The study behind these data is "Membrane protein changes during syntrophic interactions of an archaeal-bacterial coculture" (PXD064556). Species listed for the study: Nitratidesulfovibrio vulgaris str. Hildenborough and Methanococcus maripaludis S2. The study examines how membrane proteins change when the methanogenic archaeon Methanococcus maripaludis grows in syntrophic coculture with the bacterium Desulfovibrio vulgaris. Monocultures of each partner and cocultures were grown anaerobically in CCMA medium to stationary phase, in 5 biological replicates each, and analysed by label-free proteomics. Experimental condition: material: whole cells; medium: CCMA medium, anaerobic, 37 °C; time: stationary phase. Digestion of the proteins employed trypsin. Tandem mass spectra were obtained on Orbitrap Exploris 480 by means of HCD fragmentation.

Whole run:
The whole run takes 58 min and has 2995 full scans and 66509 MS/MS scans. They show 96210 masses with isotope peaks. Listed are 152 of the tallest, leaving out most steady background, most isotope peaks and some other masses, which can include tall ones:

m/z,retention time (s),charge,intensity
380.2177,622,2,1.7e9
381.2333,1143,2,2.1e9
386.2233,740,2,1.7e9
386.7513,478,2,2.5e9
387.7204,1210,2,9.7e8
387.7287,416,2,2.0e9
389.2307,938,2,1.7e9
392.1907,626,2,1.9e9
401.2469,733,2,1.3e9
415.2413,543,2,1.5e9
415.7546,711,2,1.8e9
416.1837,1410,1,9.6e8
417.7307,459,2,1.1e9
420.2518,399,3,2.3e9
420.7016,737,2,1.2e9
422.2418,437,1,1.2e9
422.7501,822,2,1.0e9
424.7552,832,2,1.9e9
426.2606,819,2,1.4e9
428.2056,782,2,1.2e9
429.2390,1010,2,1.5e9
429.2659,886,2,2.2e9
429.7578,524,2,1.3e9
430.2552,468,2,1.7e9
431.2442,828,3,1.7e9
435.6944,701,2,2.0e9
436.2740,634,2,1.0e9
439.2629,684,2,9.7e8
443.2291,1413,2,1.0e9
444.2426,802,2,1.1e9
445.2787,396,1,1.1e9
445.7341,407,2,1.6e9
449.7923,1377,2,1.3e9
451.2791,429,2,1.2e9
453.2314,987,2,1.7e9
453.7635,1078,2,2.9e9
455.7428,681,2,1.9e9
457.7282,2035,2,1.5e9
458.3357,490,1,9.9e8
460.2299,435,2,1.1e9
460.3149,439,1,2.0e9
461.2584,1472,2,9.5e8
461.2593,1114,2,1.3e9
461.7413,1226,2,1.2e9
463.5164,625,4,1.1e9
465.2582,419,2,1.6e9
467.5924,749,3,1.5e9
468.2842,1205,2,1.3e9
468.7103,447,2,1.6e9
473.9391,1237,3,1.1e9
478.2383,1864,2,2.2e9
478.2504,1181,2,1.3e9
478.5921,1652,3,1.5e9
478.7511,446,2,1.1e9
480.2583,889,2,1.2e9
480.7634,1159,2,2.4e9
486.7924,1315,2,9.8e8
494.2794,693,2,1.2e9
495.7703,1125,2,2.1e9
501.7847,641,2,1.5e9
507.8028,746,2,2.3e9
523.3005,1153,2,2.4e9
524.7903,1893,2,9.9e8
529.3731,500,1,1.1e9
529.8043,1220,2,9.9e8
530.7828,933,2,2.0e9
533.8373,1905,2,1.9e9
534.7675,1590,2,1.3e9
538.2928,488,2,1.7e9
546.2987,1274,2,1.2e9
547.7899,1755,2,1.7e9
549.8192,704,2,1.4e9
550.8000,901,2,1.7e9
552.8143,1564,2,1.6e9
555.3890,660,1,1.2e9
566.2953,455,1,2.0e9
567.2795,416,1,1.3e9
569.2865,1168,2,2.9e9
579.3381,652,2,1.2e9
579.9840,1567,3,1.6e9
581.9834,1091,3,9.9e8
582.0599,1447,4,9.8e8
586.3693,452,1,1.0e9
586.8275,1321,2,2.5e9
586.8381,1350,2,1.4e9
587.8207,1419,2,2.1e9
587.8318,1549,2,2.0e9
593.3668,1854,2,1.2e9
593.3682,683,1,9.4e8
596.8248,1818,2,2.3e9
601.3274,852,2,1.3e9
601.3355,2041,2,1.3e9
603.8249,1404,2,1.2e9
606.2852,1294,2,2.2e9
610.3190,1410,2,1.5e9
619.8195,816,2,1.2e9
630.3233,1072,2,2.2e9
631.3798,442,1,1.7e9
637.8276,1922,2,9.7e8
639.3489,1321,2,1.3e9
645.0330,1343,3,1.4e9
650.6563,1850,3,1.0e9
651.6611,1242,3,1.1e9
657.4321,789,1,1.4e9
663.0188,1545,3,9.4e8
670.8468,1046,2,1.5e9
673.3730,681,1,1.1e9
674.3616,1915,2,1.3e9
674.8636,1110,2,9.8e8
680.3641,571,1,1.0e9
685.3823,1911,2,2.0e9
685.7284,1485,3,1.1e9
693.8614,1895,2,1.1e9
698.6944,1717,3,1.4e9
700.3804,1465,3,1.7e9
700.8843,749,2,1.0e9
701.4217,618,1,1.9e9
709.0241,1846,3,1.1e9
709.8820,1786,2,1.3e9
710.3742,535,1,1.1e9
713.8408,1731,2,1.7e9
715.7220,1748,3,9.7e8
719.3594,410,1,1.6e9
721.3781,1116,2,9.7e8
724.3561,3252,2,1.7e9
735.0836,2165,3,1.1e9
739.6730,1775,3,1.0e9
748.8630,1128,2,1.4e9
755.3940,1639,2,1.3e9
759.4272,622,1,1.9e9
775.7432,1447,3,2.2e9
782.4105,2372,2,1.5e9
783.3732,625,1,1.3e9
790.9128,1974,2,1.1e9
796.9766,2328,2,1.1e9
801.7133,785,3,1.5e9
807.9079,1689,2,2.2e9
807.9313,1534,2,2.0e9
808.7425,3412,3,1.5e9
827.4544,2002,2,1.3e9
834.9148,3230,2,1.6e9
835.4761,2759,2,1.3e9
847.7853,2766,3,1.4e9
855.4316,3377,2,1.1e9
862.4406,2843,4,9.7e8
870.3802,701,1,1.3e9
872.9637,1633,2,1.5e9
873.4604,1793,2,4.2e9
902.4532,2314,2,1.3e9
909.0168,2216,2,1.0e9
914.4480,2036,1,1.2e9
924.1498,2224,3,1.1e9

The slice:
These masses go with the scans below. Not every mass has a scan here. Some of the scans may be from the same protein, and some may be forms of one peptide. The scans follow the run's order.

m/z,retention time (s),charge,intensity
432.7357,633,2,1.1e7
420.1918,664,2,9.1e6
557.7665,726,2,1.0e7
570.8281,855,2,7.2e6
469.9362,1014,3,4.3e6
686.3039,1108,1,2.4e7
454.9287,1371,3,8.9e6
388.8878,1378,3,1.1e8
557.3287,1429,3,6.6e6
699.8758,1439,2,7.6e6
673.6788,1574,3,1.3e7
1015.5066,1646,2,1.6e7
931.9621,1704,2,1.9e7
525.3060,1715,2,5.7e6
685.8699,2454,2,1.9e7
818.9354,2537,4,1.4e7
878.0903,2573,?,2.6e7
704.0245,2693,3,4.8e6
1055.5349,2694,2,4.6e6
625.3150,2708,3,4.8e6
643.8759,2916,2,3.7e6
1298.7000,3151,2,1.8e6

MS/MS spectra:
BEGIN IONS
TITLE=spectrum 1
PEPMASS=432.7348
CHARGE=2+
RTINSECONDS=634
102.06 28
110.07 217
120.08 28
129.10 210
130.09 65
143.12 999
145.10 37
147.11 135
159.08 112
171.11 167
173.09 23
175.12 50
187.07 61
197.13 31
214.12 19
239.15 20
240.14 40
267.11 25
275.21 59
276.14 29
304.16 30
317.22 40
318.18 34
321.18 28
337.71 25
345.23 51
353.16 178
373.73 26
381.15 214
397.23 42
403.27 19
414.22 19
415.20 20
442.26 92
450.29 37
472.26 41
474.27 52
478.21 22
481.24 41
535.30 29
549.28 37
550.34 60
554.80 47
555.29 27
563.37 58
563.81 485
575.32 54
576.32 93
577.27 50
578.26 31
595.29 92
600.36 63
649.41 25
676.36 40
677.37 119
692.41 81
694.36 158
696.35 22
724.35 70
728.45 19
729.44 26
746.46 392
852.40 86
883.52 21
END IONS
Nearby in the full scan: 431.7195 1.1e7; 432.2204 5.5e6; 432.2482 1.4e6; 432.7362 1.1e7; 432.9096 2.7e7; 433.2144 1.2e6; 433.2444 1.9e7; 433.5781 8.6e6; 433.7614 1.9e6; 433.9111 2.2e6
Peak annotations: {"147.11": "y1 +K", "318.18": "y3 +NG", "481.24": "y4 +Y", "595.29": "y5 +N", "694.36": "y6 +V", "171.11": "b2 +AV", "129.10": "y1-H2O", "130.09": "y1-NH3", "578.26": "y5-NH3", "143.12": "a2"}
Rank 1: AVVNYNGK
Chance of being right: 0.99
Competing matches: none
From: Phosphoribosylformylglycinamidine synthase subunit PurL (purL, Q6M0T9, Methanococcus maripaludis)
Probable second peptide in the scan: GIGGEHPVFQKK/3 at m/z 432.91, with y2 275.21, y3 403.27, y4 550.34, y5 649.41, y6 746.46, y7 883.52

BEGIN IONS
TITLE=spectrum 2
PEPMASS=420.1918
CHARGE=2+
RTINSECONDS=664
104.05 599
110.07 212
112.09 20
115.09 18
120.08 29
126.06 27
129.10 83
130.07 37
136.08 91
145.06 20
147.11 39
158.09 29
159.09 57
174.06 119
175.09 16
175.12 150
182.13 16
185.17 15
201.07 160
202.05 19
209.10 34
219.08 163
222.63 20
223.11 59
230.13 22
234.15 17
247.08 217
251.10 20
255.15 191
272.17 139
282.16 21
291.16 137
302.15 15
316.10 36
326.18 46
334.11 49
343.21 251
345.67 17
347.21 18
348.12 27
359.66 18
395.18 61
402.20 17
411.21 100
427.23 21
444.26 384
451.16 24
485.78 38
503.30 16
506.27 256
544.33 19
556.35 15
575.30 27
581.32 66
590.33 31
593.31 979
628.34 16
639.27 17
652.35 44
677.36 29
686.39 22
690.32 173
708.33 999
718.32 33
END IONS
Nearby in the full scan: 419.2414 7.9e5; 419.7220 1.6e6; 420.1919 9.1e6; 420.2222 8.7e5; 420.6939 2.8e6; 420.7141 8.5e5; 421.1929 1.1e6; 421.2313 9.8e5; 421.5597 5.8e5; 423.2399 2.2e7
Peak annotations: {"175.12": "y1 +R", "272.17": "y2 +P", "343.21": "y3 +A", "506.27": "y4 +Y", "593.31": "y5 +S", "708.33": "y6 +D", "247.08": "b2 +MD", "334.11": "b3 +S", "158.09": "y1-NH3", "255.15": "y2-NH3", "326.18": "y3-NH3", "575.30": "y5-H2O", "690.32": "y6-H2O", "345.67": "y6-H2O^2", "316.10": "b3-H2O", "219.08": "a2", "223.11": "internal SY-CO", "251.10": "internal SY", "104.05": "M immonium", "112.09": "R-NH3 immonium", "136.08": "Y immonium"}
Rank 1: MDSYAPR
Chance of being right: 0.99
Competing matches: none
From: Tartrate dehydratase beta subunit, putative (DVU_3265, Q726A8, Nitratidesulfovibrio vulgaris)

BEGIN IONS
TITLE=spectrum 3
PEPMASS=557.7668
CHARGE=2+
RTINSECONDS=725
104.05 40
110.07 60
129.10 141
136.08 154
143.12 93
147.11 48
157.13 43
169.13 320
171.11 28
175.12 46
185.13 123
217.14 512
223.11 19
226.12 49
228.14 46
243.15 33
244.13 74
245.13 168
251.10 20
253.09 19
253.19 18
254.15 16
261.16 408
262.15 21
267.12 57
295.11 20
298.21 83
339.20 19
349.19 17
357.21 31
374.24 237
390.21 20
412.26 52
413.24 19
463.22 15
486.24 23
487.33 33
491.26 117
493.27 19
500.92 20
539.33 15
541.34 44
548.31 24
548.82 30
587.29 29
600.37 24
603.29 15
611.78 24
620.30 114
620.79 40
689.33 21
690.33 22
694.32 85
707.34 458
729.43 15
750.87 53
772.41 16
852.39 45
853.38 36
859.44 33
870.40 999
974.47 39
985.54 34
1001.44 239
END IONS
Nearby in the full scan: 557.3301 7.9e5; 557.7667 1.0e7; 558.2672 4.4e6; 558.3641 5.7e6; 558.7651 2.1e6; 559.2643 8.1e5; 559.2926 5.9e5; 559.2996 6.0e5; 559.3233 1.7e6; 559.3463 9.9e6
Peak annotations: {"175.12": "y1 +R", "262.15": "y2 +S", "390.21": "y3 +Q", "491.26": "y4 +T", "620.30": "y5 +E", "707.34": "y6 +S", "870.40": "y7 +Y", "1001.44": "y8 +M", "245.13": "b2 +IM", "853.38": "b7", "689.33": "y6-H2O", "852.39": "y7-H2O", "217.14": "a2", "223.11": "internal YS-CO", "251.10": "internal YS", "267.12": "internal MY-CO", "295.11": "internal MY", "104.05": "M immonium", "136.08": "Y immonium"}
Rank 1: IMYSETQSR
Chance of being right: 0.99
Competing matches: none
From: Phosphoribosylformylglycinamidine synthase subunit PurL (purL, Q6M0T9, Methanococcus maripaludis)

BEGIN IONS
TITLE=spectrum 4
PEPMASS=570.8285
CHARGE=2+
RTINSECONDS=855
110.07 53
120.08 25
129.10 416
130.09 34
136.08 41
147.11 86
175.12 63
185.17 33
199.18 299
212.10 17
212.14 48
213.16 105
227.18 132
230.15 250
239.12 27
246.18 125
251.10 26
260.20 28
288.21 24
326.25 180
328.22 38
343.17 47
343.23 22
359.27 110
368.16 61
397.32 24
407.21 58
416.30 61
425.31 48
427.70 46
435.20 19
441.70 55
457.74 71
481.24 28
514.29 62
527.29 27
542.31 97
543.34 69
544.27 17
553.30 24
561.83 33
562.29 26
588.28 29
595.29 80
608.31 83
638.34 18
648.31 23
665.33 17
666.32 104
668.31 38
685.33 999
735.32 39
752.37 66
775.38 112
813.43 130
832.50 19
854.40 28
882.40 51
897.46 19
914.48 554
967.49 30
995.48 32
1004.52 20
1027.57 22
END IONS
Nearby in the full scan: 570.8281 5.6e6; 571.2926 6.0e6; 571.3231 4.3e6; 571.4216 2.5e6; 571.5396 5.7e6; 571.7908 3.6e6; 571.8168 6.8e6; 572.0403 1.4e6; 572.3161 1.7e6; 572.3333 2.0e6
Peak annotations: {"175.12": "y1 +R", "588.28": "y4 +YSY", "685.33": "y5 +P", "343.17": "y5^2", "813.43": "y6 +K", "407.21": "y6^2", "914.48": "y7 +T", "457.74": "y7^2", "1027.57": "y8 +I", "514.29": "y8^2", "227.18": "b2 +LI", "328.22": "b3 +T", "668.31": "y5-NH3", "897.46": "y7-NH3", "199.18": "a2", "561.83": "precursor-H2O^2", "212.14": "internal TK-H2O", "230.15": "internal TK", "251.10": "internal YS", "343.23": "internal ITK", "136.08": "Y immonium"}
Rank 1: LITKPYSYR
Chance of being right: 0.99
Competing matches: none
From: Phosphoribosylformylglycinamidine synthase subunit PurL (purL, Q6M0T9, Methanococcus maripaludis)

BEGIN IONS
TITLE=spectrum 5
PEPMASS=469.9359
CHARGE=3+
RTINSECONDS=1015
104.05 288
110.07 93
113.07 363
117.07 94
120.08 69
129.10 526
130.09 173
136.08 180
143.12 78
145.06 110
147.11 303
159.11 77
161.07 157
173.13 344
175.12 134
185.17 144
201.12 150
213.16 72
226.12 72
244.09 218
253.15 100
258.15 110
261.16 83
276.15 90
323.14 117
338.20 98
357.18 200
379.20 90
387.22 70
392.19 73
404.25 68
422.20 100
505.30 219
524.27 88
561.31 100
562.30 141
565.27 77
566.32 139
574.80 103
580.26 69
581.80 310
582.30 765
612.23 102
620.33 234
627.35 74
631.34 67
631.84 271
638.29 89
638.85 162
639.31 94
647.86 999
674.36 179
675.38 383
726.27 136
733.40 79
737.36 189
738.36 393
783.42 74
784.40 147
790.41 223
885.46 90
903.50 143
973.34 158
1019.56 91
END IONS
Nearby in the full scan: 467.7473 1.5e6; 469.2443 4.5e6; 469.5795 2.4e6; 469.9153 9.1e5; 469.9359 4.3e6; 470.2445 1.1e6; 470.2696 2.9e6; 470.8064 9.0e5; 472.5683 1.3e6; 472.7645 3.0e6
Peak annotations: {"147.11": "y1 +K", "276.15": "y2 +E", "404.25": "y3 +K", "505.30": "y4 +T", "253.15": "y4^2", "620.33": "y5 +D", "733.40": "y6 +I", "566.32": "y9^2 +RIE", "647.86": "y10^2 +Y", "675.38": "b5", "338.20": "b5^2", "903.50": "b7 +ID", "631.34": "b10^2 +TKE", "129.10": "y1-H2O", "130.09": "y1-NH3", "258.15": "y2-H2O", "387.22": "y3-NH3", "638.85": "y10-H2O^2", "562.30": "internal YRIE", "136.08": "Y immonium"}
Rank 1: IYRIEIDTKEK
Chance of being right: 0.99
Competing matches: none
From: Phosphoribosylformylglycinamidine synthase subunit PurL (purL, Q6M0T9, Methanococcus maripaludis)

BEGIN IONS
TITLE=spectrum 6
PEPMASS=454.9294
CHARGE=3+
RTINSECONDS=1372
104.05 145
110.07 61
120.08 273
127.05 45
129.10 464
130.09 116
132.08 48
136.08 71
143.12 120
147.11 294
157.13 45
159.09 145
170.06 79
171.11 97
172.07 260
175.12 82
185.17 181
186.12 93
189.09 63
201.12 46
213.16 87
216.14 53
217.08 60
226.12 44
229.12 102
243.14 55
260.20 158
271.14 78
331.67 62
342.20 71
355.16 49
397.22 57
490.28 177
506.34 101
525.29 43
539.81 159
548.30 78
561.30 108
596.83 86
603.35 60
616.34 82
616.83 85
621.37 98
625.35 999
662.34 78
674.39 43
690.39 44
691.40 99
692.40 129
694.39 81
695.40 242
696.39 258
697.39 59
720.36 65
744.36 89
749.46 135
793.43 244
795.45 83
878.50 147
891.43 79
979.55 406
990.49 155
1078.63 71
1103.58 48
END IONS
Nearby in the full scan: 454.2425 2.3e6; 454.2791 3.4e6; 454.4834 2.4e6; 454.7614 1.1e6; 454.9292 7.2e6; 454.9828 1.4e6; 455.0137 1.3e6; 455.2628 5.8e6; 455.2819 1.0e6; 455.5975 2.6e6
Peak annotations: {"147.11": "y1 +K", "260.20": "y2 +I", "506.34": "y4 +FV", "749.46": "y6 +KD", "878.50": "y7 +E", "979.55": "y8 +T", "490.28": "y8^2", "539.81": "y9^2 +V", "596.83": "y10^2 +N", "625.35": "y11^2 +G", "171.11": "b2 +IG", "1103.58": "b10", "129.10": "y1-H2O", "130.09": "y1-NH3", "603.35": "y5-H2O", "616.34": "y11-H2O^2", "616.83": "y11-NH3^2", "143.12": "a2", "172.07": "internal GN", "185.17": "internal VI-CO", "201.12": "internal VT", "213.16": "internal VI", "271.14": "internal GNV", "120.08": "F immonium"}
Rank 1: IGNVTEKDFVIK
Chance of being right: 0.99
Competing matches: none
From: Phosphoribosylformylglycinamidine synthase subunit PurL (purL, Q6M0T9, Methanococcus maripaludis)

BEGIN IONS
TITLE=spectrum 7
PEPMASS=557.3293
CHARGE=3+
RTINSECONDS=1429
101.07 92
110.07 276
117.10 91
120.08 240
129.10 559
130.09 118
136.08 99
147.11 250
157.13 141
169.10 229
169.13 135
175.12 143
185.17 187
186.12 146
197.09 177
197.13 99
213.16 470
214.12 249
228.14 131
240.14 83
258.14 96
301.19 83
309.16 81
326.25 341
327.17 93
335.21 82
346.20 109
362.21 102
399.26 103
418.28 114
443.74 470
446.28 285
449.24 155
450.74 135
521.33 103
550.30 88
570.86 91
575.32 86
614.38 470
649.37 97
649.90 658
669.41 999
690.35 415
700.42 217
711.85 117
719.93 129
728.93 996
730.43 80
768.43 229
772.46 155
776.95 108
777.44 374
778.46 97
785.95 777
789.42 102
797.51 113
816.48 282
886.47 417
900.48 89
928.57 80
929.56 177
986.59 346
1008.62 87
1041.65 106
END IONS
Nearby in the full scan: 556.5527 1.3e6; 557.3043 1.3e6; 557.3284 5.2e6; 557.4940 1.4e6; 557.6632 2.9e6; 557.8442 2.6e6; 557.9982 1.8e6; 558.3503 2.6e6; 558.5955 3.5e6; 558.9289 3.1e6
Peak annotations: {"147.11": "y1 +K", "362.21": "y3 +SQ", "449.24": "y4 +S", "772.46": "y7 +PLL", "928.57": "y8 +R", "1041.65": "y9 +I", "521.33": "y9^2", "570.86": "y10^2 +V", "614.38": "y11^2 +S", "649.90": "y12^2 +A", "700.42": "y13^2 +T", "728.93": "y14^2 +G", "785.95": "y15^2 +N", "214.12": "b2 +VN", "129.10": "y1-H2O", "130.09": "y1-NH3", "258.14": "y2-NH3", "719.93": "y14-H2O^2", "776.95": "y15-H2O^2", "777.44": "y15-NH3^2", "197.09": "b2-NH3", "186.12": "a2", "101.07": "Q immonium"}
Rank 1: VNGTASVIRPLLSSQK
Chance of being right: 0.99
Competing matches: none
From: Phosphoribosylformylglycinamidine synthase subunit PurL (purL, Q6M0T9, Methanococcus maripaludis)
Probable second peptide in the scan: KGLFPAVGAVR/2 at m/z 557.84, with y1 175.12, b4 446.28, y7 669.41, y8 816.48, y9 929.56, y10 986.59

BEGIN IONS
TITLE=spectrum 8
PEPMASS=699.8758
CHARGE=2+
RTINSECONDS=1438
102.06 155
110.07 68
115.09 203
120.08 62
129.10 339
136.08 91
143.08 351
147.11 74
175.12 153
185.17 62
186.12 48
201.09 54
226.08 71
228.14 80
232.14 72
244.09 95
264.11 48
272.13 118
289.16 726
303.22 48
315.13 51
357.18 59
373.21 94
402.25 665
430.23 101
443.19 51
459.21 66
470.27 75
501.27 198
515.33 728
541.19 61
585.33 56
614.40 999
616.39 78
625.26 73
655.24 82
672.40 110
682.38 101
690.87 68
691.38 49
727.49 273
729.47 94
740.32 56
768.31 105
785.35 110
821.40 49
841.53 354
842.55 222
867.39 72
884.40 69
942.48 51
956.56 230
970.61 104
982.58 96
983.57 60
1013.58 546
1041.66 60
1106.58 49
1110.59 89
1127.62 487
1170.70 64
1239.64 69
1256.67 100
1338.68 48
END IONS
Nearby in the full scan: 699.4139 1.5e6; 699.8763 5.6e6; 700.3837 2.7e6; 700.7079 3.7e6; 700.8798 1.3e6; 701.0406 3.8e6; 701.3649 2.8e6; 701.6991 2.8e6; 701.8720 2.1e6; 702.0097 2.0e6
Peak annotations: {"175.12": "y1 +R", "232.14": "y2 +G", "289.16": "y3 +G", "402.25": "y4 +I", "515.33": "y5 +I", "614.40": "y6 +V", "727.49": "y7 +I", "841.53": "y8 +N", "956.56": "y9 +D", "1013.58": "y10 +G", "1127.62": "y11 +N", "1256.67": "y12 +E", "143.08": "b2 +AA", "272.13": "b3 +E", "443.19": "b5 +NG", "785.35": "b8 +DNI", "1110.59": "b11 +VII", "470.27": "y9-NH3^2", "1239.64": "y12-NH3", "541.19": "b6-NH3", "655.24": "b7-NH3", "768.31": "b8-NH3", "867.39": "b9-NH3", "115.09": "a2", "690.87": "precursor-H2O^2", "201.09": "internal AE", "226.08": "internal EN-H2O", "228.14": "internal NI", "244.09": "internal EN", "315.13": "internal AEN", "102.06": "E immonium"}
Rank 1: AAENGDNIVIIGGR
Chance of being right: 0.99
Competing matches: none
From: Phosphoribosylformylglycinamidine synthase subunit PurL (purL, Q6M0T9, Methanococcus maripaludis)

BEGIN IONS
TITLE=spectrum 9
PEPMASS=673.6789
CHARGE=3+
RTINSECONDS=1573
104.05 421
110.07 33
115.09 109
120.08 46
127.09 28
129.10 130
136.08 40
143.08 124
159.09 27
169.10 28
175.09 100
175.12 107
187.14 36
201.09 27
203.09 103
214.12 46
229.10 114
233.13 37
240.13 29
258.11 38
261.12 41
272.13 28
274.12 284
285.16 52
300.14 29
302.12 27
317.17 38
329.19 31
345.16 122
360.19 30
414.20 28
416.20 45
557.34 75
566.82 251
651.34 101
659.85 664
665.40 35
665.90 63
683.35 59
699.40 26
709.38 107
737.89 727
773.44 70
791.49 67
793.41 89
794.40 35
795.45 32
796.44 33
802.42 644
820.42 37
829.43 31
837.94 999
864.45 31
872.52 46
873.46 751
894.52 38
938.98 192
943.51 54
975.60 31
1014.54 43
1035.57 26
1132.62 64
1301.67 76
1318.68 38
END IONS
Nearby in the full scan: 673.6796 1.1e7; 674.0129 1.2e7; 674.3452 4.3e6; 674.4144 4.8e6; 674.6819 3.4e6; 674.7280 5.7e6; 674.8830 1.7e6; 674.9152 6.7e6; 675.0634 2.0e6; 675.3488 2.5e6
Peak annotations: {"175.12": "y1 +R", "659.85": "y11^2", "709.38": "y12^2 +V", "737.89": "y13^2 +G", "802.42": "y14^2 +E", "837.94": "y15^2 +A", "873.46": "y16^2 +A", "938.98": "y17^2 +M", "143.08": "b2 +AA", "274.12": "b3 +M", "345.16": "b4 +A", "416.20": "b5 +A", "1301.67": "y11-NH3", "651.34": "y11-NH3^2", "793.41": "y14-H2O^2", "829.43": "y15-NH3^2", "864.45": "y16-H2O^2", "115.09": "a2", "317.17": "a4", "175.09": "internal AM-CO", "201.09": "internal AE", "203.09": "internal AM", "233.13": "internal PY-CO", "258.11": "internal AEG", "261.12": "internal PY", "272.13": "internal AAE", "285.16": "internal GNL", "360.19": "internal VPY", "104.05": "M immonium", "136.08": "Y immonium"}
Rank 1: AAMAAEGVPYNEVGNLTRR
Chance of being right: 0.90
Competing matches: none
From: Uncharacterized protein (DVU_1176, Q72CV7, Nitratidesulfovibrio vulgaris)

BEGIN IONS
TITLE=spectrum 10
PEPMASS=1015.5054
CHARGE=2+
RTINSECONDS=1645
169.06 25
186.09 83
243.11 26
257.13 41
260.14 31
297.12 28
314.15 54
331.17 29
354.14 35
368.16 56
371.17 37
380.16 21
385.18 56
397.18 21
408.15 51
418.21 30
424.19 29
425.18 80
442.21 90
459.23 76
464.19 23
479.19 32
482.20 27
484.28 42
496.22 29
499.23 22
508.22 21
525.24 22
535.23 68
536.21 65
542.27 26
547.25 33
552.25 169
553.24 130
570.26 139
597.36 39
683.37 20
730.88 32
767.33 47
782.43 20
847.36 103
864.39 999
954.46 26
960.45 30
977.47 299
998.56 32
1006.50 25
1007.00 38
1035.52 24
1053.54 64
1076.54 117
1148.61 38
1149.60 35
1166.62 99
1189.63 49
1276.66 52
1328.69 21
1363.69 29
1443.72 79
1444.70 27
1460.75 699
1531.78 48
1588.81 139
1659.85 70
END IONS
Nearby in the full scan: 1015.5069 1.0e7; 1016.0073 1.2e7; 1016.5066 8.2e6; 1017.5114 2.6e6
Peak annotations: {"418.21": "y3 +REN", "547.25": "y4 +E", "767.33": "y6 +GY", "864.39": "y7 +P", "977.47": "y8 +L", "1076.54": "y9 +V", "1189.63": "y10 +L", "1276.66": "y11 +S", "1363.69": "y12 +S", "1460.75": "y13 +P", "730.88": "y13^2", "1531.78": "y14 +A", "1588.81": "y15 +G", "1659.85": "y16 +A", "186.09": "b2 +GQ", "243.11": "b3 +G", "371.17": "b4 +Q", "442.21": "b5 +A", "499.23": "b6 +G", "570.26": "b7 +A", "954.46": "b11", "1053.54": "b12 +V", "1166.62": "b13 +L", "847.36": "y7-NH3", "960.45": "y8-NH3", "1443.72": "y13-NH3", "169.06": "b2-NH3", "354.14": "b4-NH3", "424.19": "b5-H2O", "425.18": "b5-NH3", "482.20": "b6-NH3", "552.25": "b7-H2O", "553.24": "b7-NH3", "1035.52": "b12-H2O", "1148.61": "b13-H2O", "1149.60": "b13-NH3", "542.27": "a7", "1006.50": "precursor-H2O^2", "1007.00": "precursor-NH3^2", "257.13": "internal GQA", "314.15": "internal QGQ", "385.18": "internal QGQA", "484.28": "internal PSSLV", "597.36": "internal PSSLVL"}
Rank 1: GQGQAGAPSSLVLPGYEREN
Chance of being right: 0.99
Competing matches: none
From: Uncharacterized protein (DVU_1176, Q72CV7, Nitratidesulfovibrio vulgaris)

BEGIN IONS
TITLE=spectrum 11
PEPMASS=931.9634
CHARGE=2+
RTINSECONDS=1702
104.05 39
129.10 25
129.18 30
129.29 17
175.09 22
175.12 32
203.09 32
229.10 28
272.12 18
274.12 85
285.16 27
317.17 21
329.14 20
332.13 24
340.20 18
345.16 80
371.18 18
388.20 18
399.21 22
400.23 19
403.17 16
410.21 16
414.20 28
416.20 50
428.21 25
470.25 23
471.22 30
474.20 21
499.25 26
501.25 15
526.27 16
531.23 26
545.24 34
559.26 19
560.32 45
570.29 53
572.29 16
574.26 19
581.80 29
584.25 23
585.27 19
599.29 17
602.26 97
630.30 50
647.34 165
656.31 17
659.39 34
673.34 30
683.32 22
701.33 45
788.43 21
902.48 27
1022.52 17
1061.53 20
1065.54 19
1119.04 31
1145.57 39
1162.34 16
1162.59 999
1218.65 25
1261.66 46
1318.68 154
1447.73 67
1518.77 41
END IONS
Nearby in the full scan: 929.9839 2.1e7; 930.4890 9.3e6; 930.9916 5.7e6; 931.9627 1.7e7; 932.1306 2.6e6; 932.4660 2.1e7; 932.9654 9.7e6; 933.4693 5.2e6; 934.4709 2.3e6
Relative to scan 9, the neutral mass is about 156.10 Da lighter. Shared peaks include that scan's b3, b4, b5 and y1. Shifted by that mass, divided by the ion's charge: that scan's y11^2 to 581.80 (y10^2 here).
Peak annotations: {"175.12": "y1 +R", "560.32": "y5", "659.39": "y6 +V", "788.43": "y7 +E", "902.48": "y8 +N", "1065.54": "y9 +Y", "1162.59": "y10 +P", "581.80": "y10^2", "1261.66": "y11 +V", "1318.68": "y12 +G", "1447.73": "y13 +E", "1518.77": "y14 +A", "274.12": "b3 +AAM", "345.16": "b4 +A", "416.20": "b5 +A", "545.24": "b6 +E", "602.26": "b7 +G", "701.33": "b8 +V", "1145.57": "y10-NH3", "584.25": "b7-H2O", "683.32": "b8-H2O", "317.17": "a4", "388.20": "a5", "574.26": "a7", "673.34": "a8", "175.09": "internal AM-CO", "203.09": "internal AM", "272.12": "internal AAE", "285.16": "internal GNL", "403.17": "internal MAAE", "104.05": "M immonium"}
Rank 1: AAMAAEGVPYNEVGNLTR
Chance of being right: 0.99
Competing matches: none
From: Uncharacterized protein (DVU_1176, Q72CV7, Nitratidesulfovibrio vulgaris)

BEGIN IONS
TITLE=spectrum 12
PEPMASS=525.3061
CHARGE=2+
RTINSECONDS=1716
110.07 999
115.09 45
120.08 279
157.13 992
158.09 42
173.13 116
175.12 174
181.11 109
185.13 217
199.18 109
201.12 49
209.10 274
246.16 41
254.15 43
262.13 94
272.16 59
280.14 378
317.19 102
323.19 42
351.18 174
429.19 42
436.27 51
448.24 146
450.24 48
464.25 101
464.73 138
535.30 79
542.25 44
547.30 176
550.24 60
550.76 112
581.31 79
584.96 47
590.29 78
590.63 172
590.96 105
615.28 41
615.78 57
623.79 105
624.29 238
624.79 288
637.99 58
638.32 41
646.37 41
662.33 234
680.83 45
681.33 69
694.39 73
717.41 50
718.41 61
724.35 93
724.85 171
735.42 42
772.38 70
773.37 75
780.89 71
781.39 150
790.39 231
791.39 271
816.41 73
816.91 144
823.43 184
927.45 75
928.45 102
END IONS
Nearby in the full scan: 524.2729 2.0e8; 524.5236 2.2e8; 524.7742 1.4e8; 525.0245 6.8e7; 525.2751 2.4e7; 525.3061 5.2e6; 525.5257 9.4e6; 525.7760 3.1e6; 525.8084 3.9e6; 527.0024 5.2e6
Peak annotations: {"175.12": "y1 +R", "581.31": "y5", "694.39": "y6 +I", "823.43": "y7 +E", "158.09": "y1-NH3", "199.18": "a2"}
Rank 1: LIEIGSYVR
Chance of being right: 0.90
Competing matches: none
From: Conserved archaeal protein (MMP0001, Q6M1B5, Methanococcus maripaludis)
Probable second peptide in the scan: AIAAHALSIFGDHQDVMAAR/4 at m/z 524.27, with b2 185.13, y2 246.16, y3 317.19, y4 448.24, b6 535.30, y5 547.30, y6 662.33, b8 735.42, y7 790.39, y8 927.45

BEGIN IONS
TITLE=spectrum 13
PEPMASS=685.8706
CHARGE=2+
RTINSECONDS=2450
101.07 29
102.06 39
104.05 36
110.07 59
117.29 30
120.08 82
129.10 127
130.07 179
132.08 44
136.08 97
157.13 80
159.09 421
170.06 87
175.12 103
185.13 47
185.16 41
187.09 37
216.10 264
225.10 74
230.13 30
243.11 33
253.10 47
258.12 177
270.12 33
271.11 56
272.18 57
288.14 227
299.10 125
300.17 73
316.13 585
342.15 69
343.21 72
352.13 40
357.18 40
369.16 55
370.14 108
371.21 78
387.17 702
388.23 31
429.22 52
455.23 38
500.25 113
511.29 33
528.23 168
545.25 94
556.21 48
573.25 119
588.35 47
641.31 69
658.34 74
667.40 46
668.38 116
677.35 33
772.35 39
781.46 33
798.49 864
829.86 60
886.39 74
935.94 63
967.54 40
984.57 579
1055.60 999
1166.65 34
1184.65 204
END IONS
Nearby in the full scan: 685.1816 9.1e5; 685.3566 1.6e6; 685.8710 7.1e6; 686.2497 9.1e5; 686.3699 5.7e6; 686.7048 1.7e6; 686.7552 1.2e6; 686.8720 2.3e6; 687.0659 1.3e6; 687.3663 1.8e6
Peak annotations: {"175.12": "y1 +R", "388.23": "y3 +NV", "588.35": "y5 +SL", "343.21": "y6^2 +P", "798.49": "y7 +L", "984.57": "y8 +W", "1055.60": "y9 +A", "1184.65": "y10 +E", "316.13": "b2 +WE", "387.17": "b3 +A", "573.25": "b4 +W", "371.21": "y3-NH3", "668.38": "y6-NH3", "781.46": "y7-NH3", "967.54": "y8-NH3", "1166.65": "y10-H2O", "369.16": "b3-H2O", "288.14": "a2", "545.25": "a4", "677.35": "precursor-NH3^2", "230.13": "internal AW-CO", "258.12": "internal AW", "272.18": "internal WL-CO", "300.17": "internal WL", "500.25": "internal EAWL", "511.29": "internal PSLNV", "102.06": "E immonium", "159.09": "W immonium"}
Rank 1: WEAWLPSLNVR
Chance of being right: 0.99
Competing matches: none
From: Uncharacterized protein (DVU_1176, Q72CV7, Nitratidesulfovibrio vulgaris)

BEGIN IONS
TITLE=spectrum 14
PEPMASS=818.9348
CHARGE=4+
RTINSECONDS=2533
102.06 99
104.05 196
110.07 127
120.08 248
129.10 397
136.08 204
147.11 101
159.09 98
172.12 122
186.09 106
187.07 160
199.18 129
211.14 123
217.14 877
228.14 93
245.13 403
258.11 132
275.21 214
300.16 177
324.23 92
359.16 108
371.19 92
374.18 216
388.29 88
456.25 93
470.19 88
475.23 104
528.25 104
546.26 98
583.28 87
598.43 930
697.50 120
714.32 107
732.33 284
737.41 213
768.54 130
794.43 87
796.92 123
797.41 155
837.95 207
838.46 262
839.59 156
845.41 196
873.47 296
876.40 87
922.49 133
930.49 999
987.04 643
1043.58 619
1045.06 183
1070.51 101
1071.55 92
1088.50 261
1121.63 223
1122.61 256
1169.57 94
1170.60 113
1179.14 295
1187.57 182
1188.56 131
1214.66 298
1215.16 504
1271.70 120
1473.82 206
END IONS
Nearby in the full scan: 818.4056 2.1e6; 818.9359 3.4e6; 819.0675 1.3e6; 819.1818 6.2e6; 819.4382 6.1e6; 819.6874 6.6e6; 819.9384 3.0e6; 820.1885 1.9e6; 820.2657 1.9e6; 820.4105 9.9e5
Peak annotations: nothing assigned
Rank 1: not identified

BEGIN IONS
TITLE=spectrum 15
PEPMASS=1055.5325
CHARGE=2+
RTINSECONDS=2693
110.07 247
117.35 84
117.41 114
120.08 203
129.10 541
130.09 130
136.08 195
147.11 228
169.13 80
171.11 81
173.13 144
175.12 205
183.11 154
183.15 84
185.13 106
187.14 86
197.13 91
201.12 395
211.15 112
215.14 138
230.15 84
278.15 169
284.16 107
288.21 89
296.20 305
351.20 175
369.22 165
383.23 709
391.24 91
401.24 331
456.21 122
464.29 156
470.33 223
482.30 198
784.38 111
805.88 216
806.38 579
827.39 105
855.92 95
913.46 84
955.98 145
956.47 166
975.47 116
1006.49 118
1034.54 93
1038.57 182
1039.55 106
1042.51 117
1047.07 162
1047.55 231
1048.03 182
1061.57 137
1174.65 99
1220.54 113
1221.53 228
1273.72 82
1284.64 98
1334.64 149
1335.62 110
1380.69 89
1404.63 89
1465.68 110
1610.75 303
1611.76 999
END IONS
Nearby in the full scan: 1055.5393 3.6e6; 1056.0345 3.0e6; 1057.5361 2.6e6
Peak annotations: {"147.11": "y1 +K", "278.15": "y2 +M", "391.24": "y3 +L", "784.38": "y6 +FMD", "1610.75": "y13", "805.88": "y13^2", "201.12": "b2 +VT", "401.24": "b4 +LS", "129.10": "y1-H2O", "130.09": "y1-NH3", "183.11": "b2-H2O", "296.20": "b3-H2O", "383.23": "b4-H2O", "482.30": "b5-H2O", "173.13": "a2", "284.16": "internal SVP", "456.21": "internal PDDK", "120.08": "F immonium"}
Rank 1: VTLSVPDDKLEEFMDLMK
Chance of being right: 0.90
Competing matches: none
From: Phosphoribosylformylglycinamidine synthase subunit PurL (purL, Q6M0T9, Methanococcus maripaludis)

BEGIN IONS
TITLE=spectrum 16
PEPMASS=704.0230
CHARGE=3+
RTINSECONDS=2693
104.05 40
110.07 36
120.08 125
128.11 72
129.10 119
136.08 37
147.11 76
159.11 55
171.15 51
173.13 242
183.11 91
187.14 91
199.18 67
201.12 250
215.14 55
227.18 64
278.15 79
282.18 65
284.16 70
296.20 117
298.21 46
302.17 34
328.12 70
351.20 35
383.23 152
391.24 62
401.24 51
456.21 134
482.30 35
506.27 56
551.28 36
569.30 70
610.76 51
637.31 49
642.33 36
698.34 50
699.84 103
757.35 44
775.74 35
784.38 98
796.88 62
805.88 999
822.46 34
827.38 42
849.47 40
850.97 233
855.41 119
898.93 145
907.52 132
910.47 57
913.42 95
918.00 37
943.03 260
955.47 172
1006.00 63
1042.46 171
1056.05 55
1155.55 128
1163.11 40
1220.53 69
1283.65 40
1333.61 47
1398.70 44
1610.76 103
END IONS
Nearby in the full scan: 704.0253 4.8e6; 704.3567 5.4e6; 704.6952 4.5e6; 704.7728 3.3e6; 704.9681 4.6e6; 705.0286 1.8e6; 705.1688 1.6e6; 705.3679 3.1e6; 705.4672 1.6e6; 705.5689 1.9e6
Same neutral mass as scan 15, at another charge and at about the same time. Recurring here: scan 15's b2, b4, y1, y2, y3, y6, y13 and y13^2.
Peak annotations: {"147.11": "y1 +K", "278.15": "y2 +M", "391.24": "y3 +L", "506.27": "y4 +D", "637.31": "y5 +M", "784.38": "y6 +F", "913.42": "y7 +E", "1042.46": "y8 +E", "1155.55": "y9 +L", "1283.65": "y10 +K", "642.33": "y10^2", "699.84": "y11^2 +D", "757.35": "y12^2 +D", "1610.76": "y13 +P", "805.88": "y13^2", "855.41": "y14^2 +V", "898.93": "y15^2 +S", "955.47": "y16^2 +L", "1006.00": "y17^2 +T", "201.12": "b2 +VT", "401.24": "b4 +LS", "129.10": "y1-H2O", "796.88": "y13-H2O^2", "183.11": "b2-H2O", "296.20": "b3-H2O", "383.23": "b4-H2O", "482.30": "b5-H2O", "173.13": "a2", "187.14": "internal TL-CO", "215.14": "internal TL", "284.16": "internal SVP", "302.17": "internal TLS", "328.12": "internal PDD", "456.21": "internal PDDK", "569.30": "internal PDDKL", "698.34": "internal PDDKLE", "104.05": "M immonium", "120.08": "F immonium"}
Rank 1: VTLSVPDDKLEEFMDLMK
Chance of being right: 0.99
Competing matches: none
From: Phosphoribosylformylglycinamidine synthase subunit PurL (purL, Q6M0T9, Methanococcus maripaludis)

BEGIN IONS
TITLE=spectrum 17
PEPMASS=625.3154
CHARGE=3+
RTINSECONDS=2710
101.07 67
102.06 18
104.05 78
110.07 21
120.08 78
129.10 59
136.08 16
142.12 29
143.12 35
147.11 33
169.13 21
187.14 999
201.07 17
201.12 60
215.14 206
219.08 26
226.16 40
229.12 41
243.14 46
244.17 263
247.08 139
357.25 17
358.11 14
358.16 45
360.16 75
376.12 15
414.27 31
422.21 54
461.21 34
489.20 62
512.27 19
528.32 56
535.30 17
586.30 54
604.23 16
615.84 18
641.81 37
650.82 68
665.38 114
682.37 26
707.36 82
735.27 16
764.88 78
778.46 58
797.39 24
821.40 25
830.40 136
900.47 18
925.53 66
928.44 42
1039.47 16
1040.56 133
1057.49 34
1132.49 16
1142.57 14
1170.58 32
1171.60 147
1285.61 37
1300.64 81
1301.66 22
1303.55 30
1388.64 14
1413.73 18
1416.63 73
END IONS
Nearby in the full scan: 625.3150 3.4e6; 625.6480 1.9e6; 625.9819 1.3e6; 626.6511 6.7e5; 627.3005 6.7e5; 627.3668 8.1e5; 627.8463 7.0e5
Peak annotations: {"147.11": "y1 +K", "244.17": "y2 +P", "357.25": "y3 +L", "414.27": "y4 +G", "528.32": "y5 +N", "665.38": "y6 +H", "778.46": "y7 +L", "925.53": "y8 +F", "1040.56": "y9 +D", "1171.60": "y10 +M", "586.30": "y10^2", "1300.64": "y11 +E", "650.82": "y11^2", "1413.73": "y12 +L", "707.36": "y12^2", "764.88": "y13^2 +D", "830.40": "y14^2 +M", "215.14": "b2 +TI", "461.21": "b4 +MD", "129.10": "y1-H2O", "226.16": "y2-H2O", "512.27": "y9-NH3^2", "641.81": "y11-H2O^2", "821.40": "y14-H2O^2", "187.14": "a2", "201.12": "internal DL-CO", "219.08": "internal MD-CO", "229.12": "internal DL", "243.14": "internal LE", "247.08": "internal MD", "358.16": "internal DLE", "360.16": "internal IMD", "376.12": "internal EMD", "422.21": "internal LHNG", "489.20": "internal MDLE", "102.06": "E immonium", "104.05": "M immonium", "110.07": "H immonium", "120.08": "F immonium"}
Rank 1: TIMDLEMDFLHNGLPK
Chance of being right: 0.99
Competing matches: none
From: Phosphoribosylformylglycinamidine synthase subunit PurL (purL, Q6M0T9, Methanococcus maripaludis)

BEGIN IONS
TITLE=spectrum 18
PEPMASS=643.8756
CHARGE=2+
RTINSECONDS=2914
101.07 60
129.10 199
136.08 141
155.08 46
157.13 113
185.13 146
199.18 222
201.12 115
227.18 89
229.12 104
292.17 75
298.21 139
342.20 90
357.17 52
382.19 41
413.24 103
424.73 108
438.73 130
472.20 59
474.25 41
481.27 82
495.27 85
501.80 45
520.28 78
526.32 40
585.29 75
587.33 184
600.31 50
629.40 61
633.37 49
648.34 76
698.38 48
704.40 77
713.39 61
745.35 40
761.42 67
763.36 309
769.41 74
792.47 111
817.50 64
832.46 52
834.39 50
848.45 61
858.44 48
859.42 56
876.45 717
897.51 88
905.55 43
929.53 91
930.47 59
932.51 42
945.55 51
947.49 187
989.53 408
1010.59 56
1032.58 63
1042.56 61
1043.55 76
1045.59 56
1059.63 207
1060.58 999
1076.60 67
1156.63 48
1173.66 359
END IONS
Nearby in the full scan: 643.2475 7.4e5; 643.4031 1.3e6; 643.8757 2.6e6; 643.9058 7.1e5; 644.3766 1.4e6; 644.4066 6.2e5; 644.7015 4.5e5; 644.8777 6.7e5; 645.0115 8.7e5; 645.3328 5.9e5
Peak annotations: {"763.36": "y6", "382.19": "y6^2", "876.45": "y7 +I", "438.73": "y7^2", "947.49": "y8 +A", "474.25": "y8^2", "1060.58": "y9 +L", "1173.66": "y10 +L", "587.33": "y10^2", "227.18": "b2 +LL", "745.35": "y6-H2O", "858.44": "y7-H2O", "859.42": "y7-NH3", "1042.56": "y9-H2O", "1043.55": "y9-NH3", "1156.63": "y10-NH3", "199.18": "a2", "157.13": "internal LA-CO", "185.13": "internal LA", "201.12": "internal IS", "298.21": "internal LLA"}
Rank 1: LLLAISTDK(+42.01)DR
Chance of being right: 0.80
Competing matches: none
From: a variant or close relative of Phosphoribosyl-AMP cyclohydrolase (hisI, P62391, Methanococcus maripaludis), if the peptide is right
Probable second peptide in the scan: LIGPLYDLLLR/2 at m/z 643.40, with y5 629.40, y6 792.47, y7 905.55, y9 1059.63

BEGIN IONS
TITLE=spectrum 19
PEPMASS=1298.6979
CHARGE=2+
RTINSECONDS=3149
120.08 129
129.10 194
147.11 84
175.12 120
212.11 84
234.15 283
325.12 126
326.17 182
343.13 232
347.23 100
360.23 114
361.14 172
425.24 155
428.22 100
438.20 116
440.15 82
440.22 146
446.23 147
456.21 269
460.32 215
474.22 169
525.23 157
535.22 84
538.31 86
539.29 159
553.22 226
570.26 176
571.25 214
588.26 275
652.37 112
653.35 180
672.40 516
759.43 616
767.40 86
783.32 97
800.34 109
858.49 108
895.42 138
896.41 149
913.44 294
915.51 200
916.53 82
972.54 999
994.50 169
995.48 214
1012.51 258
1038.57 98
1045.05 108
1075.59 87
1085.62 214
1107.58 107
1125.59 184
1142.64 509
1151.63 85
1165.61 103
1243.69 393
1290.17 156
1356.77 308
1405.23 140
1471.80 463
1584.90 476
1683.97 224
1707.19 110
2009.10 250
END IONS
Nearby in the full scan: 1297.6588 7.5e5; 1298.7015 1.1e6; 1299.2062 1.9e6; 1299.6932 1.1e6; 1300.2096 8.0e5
Peak annotations: {"147.11": "y1 +K", "234.15": "y2 +S", "347.23": "y3 +I", "460.32": "y4 +L", "672.40": "y6 +PD", "759.43": "y7 +S", "858.49": "y8 +V", "915.51": "y9 +G", "972.54": "y10 +G", "1085.62": "y11 +I", "1142.64": "y12 +G", "1243.69": "y13 +T", "1356.77": "y14 +L", "1471.80": "y15 +D", "1584.90": "y16 +I", "1683.97": "y17 +V", "2009.10": "y20 +PDL", "129.10": "y1-H2O", "343.13": "b4-NH3", "456.21": "b5-NH3", "570.26": "b6-NH3", "895.42": "b9-NH3", "994.50": "b10-NH3", "1107.58": "b11-NH3", "212.11": "internal NP", "326.17": "internal PDL", "425.24": "internal PDLV", "440.22": "internal INPD", "653.35": "internal PDLVID", "896.41": "b9-NH3 iso1"}
Rank 1: NGTSINPDLVIDLTGIGGVSPDLISK selected as M+1
Chance of being right: 0.90
Competing matches: none
From: Uncharacterized protein (MMP1498, Q6LX54, Methanococcus maripaludis)

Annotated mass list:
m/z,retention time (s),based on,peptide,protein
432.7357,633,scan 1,AVVNYNGK,purL
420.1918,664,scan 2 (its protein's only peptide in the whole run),MDSYAPR,"Tartrate dehydratase beta subunit, putative (Q726A8) (rests on one peptide)"
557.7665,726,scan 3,IMYSETQSR,purL
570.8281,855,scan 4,LITKPYSYR,purL
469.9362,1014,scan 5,IYRIEIDTKEK,purL
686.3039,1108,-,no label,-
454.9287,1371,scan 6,IGNVTEKDFVIK,purL
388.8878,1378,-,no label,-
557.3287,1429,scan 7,VNGTASVIRPLLSSQK,purL
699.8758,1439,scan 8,AAENGDNIVIIGGR,purL
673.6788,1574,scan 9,AAMAAEGVPYNEVGNLTRR,Uncharacterized protein (Q72CV7)
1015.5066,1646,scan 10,GQGQAGAPSSLVLPGYEREN,Uncharacterized protein (Q72CV7)
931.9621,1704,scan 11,AAMAAEGVPYNEVGNLTR,Uncharacterized protein (Q72CV7)
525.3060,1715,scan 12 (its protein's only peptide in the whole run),LIEIGSYVR,Conserved archaeal protein (Q6M1B5) (rests on one peptide)
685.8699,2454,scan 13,WEAWLPSLNVR,Uncharacterized protein (Q72CV7)
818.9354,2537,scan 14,no label,-
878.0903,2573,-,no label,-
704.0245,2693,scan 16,VTLSVPDDKLEEFMDLMK,purL
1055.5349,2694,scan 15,VTLSVPDDKLEEFMDLMK,purL
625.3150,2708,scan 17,TIMDLEMDFLHNGLPK,purL
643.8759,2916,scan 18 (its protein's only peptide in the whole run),LLLAISTDK(+42.01)DR (uncertain),"a variant or close relative of hisI, if the peptide is right (rests on one peptide)"
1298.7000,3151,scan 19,NGTSINPDLVIDLTGIGGVSPDLISK selected as M+1,Uncharacterized protein (Q6LX54)

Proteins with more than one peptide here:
- Scans 1, 3, 4, 5, 6, 7, 8, 15, 16 and 17: 9 peptides of Phosphoribosylformylglycinamidine synthase subunit PurL (purL, Q6M0T9, Methanococcus maripaludis). These scans cover residues 12-22, 439-452, 555-572, 590-613, 616-624, 677-692, 920-928 and 953-964 of its 989 residues.
- Scans 9, 10, 11 and 13: 4 peptides of Uncharacterized protein (DVU_1176, Q72CV7, Nitratidesulfovibrio vulgaris). These scans cover residues 41-51, 123-141 and 166-185 of its 185 residues.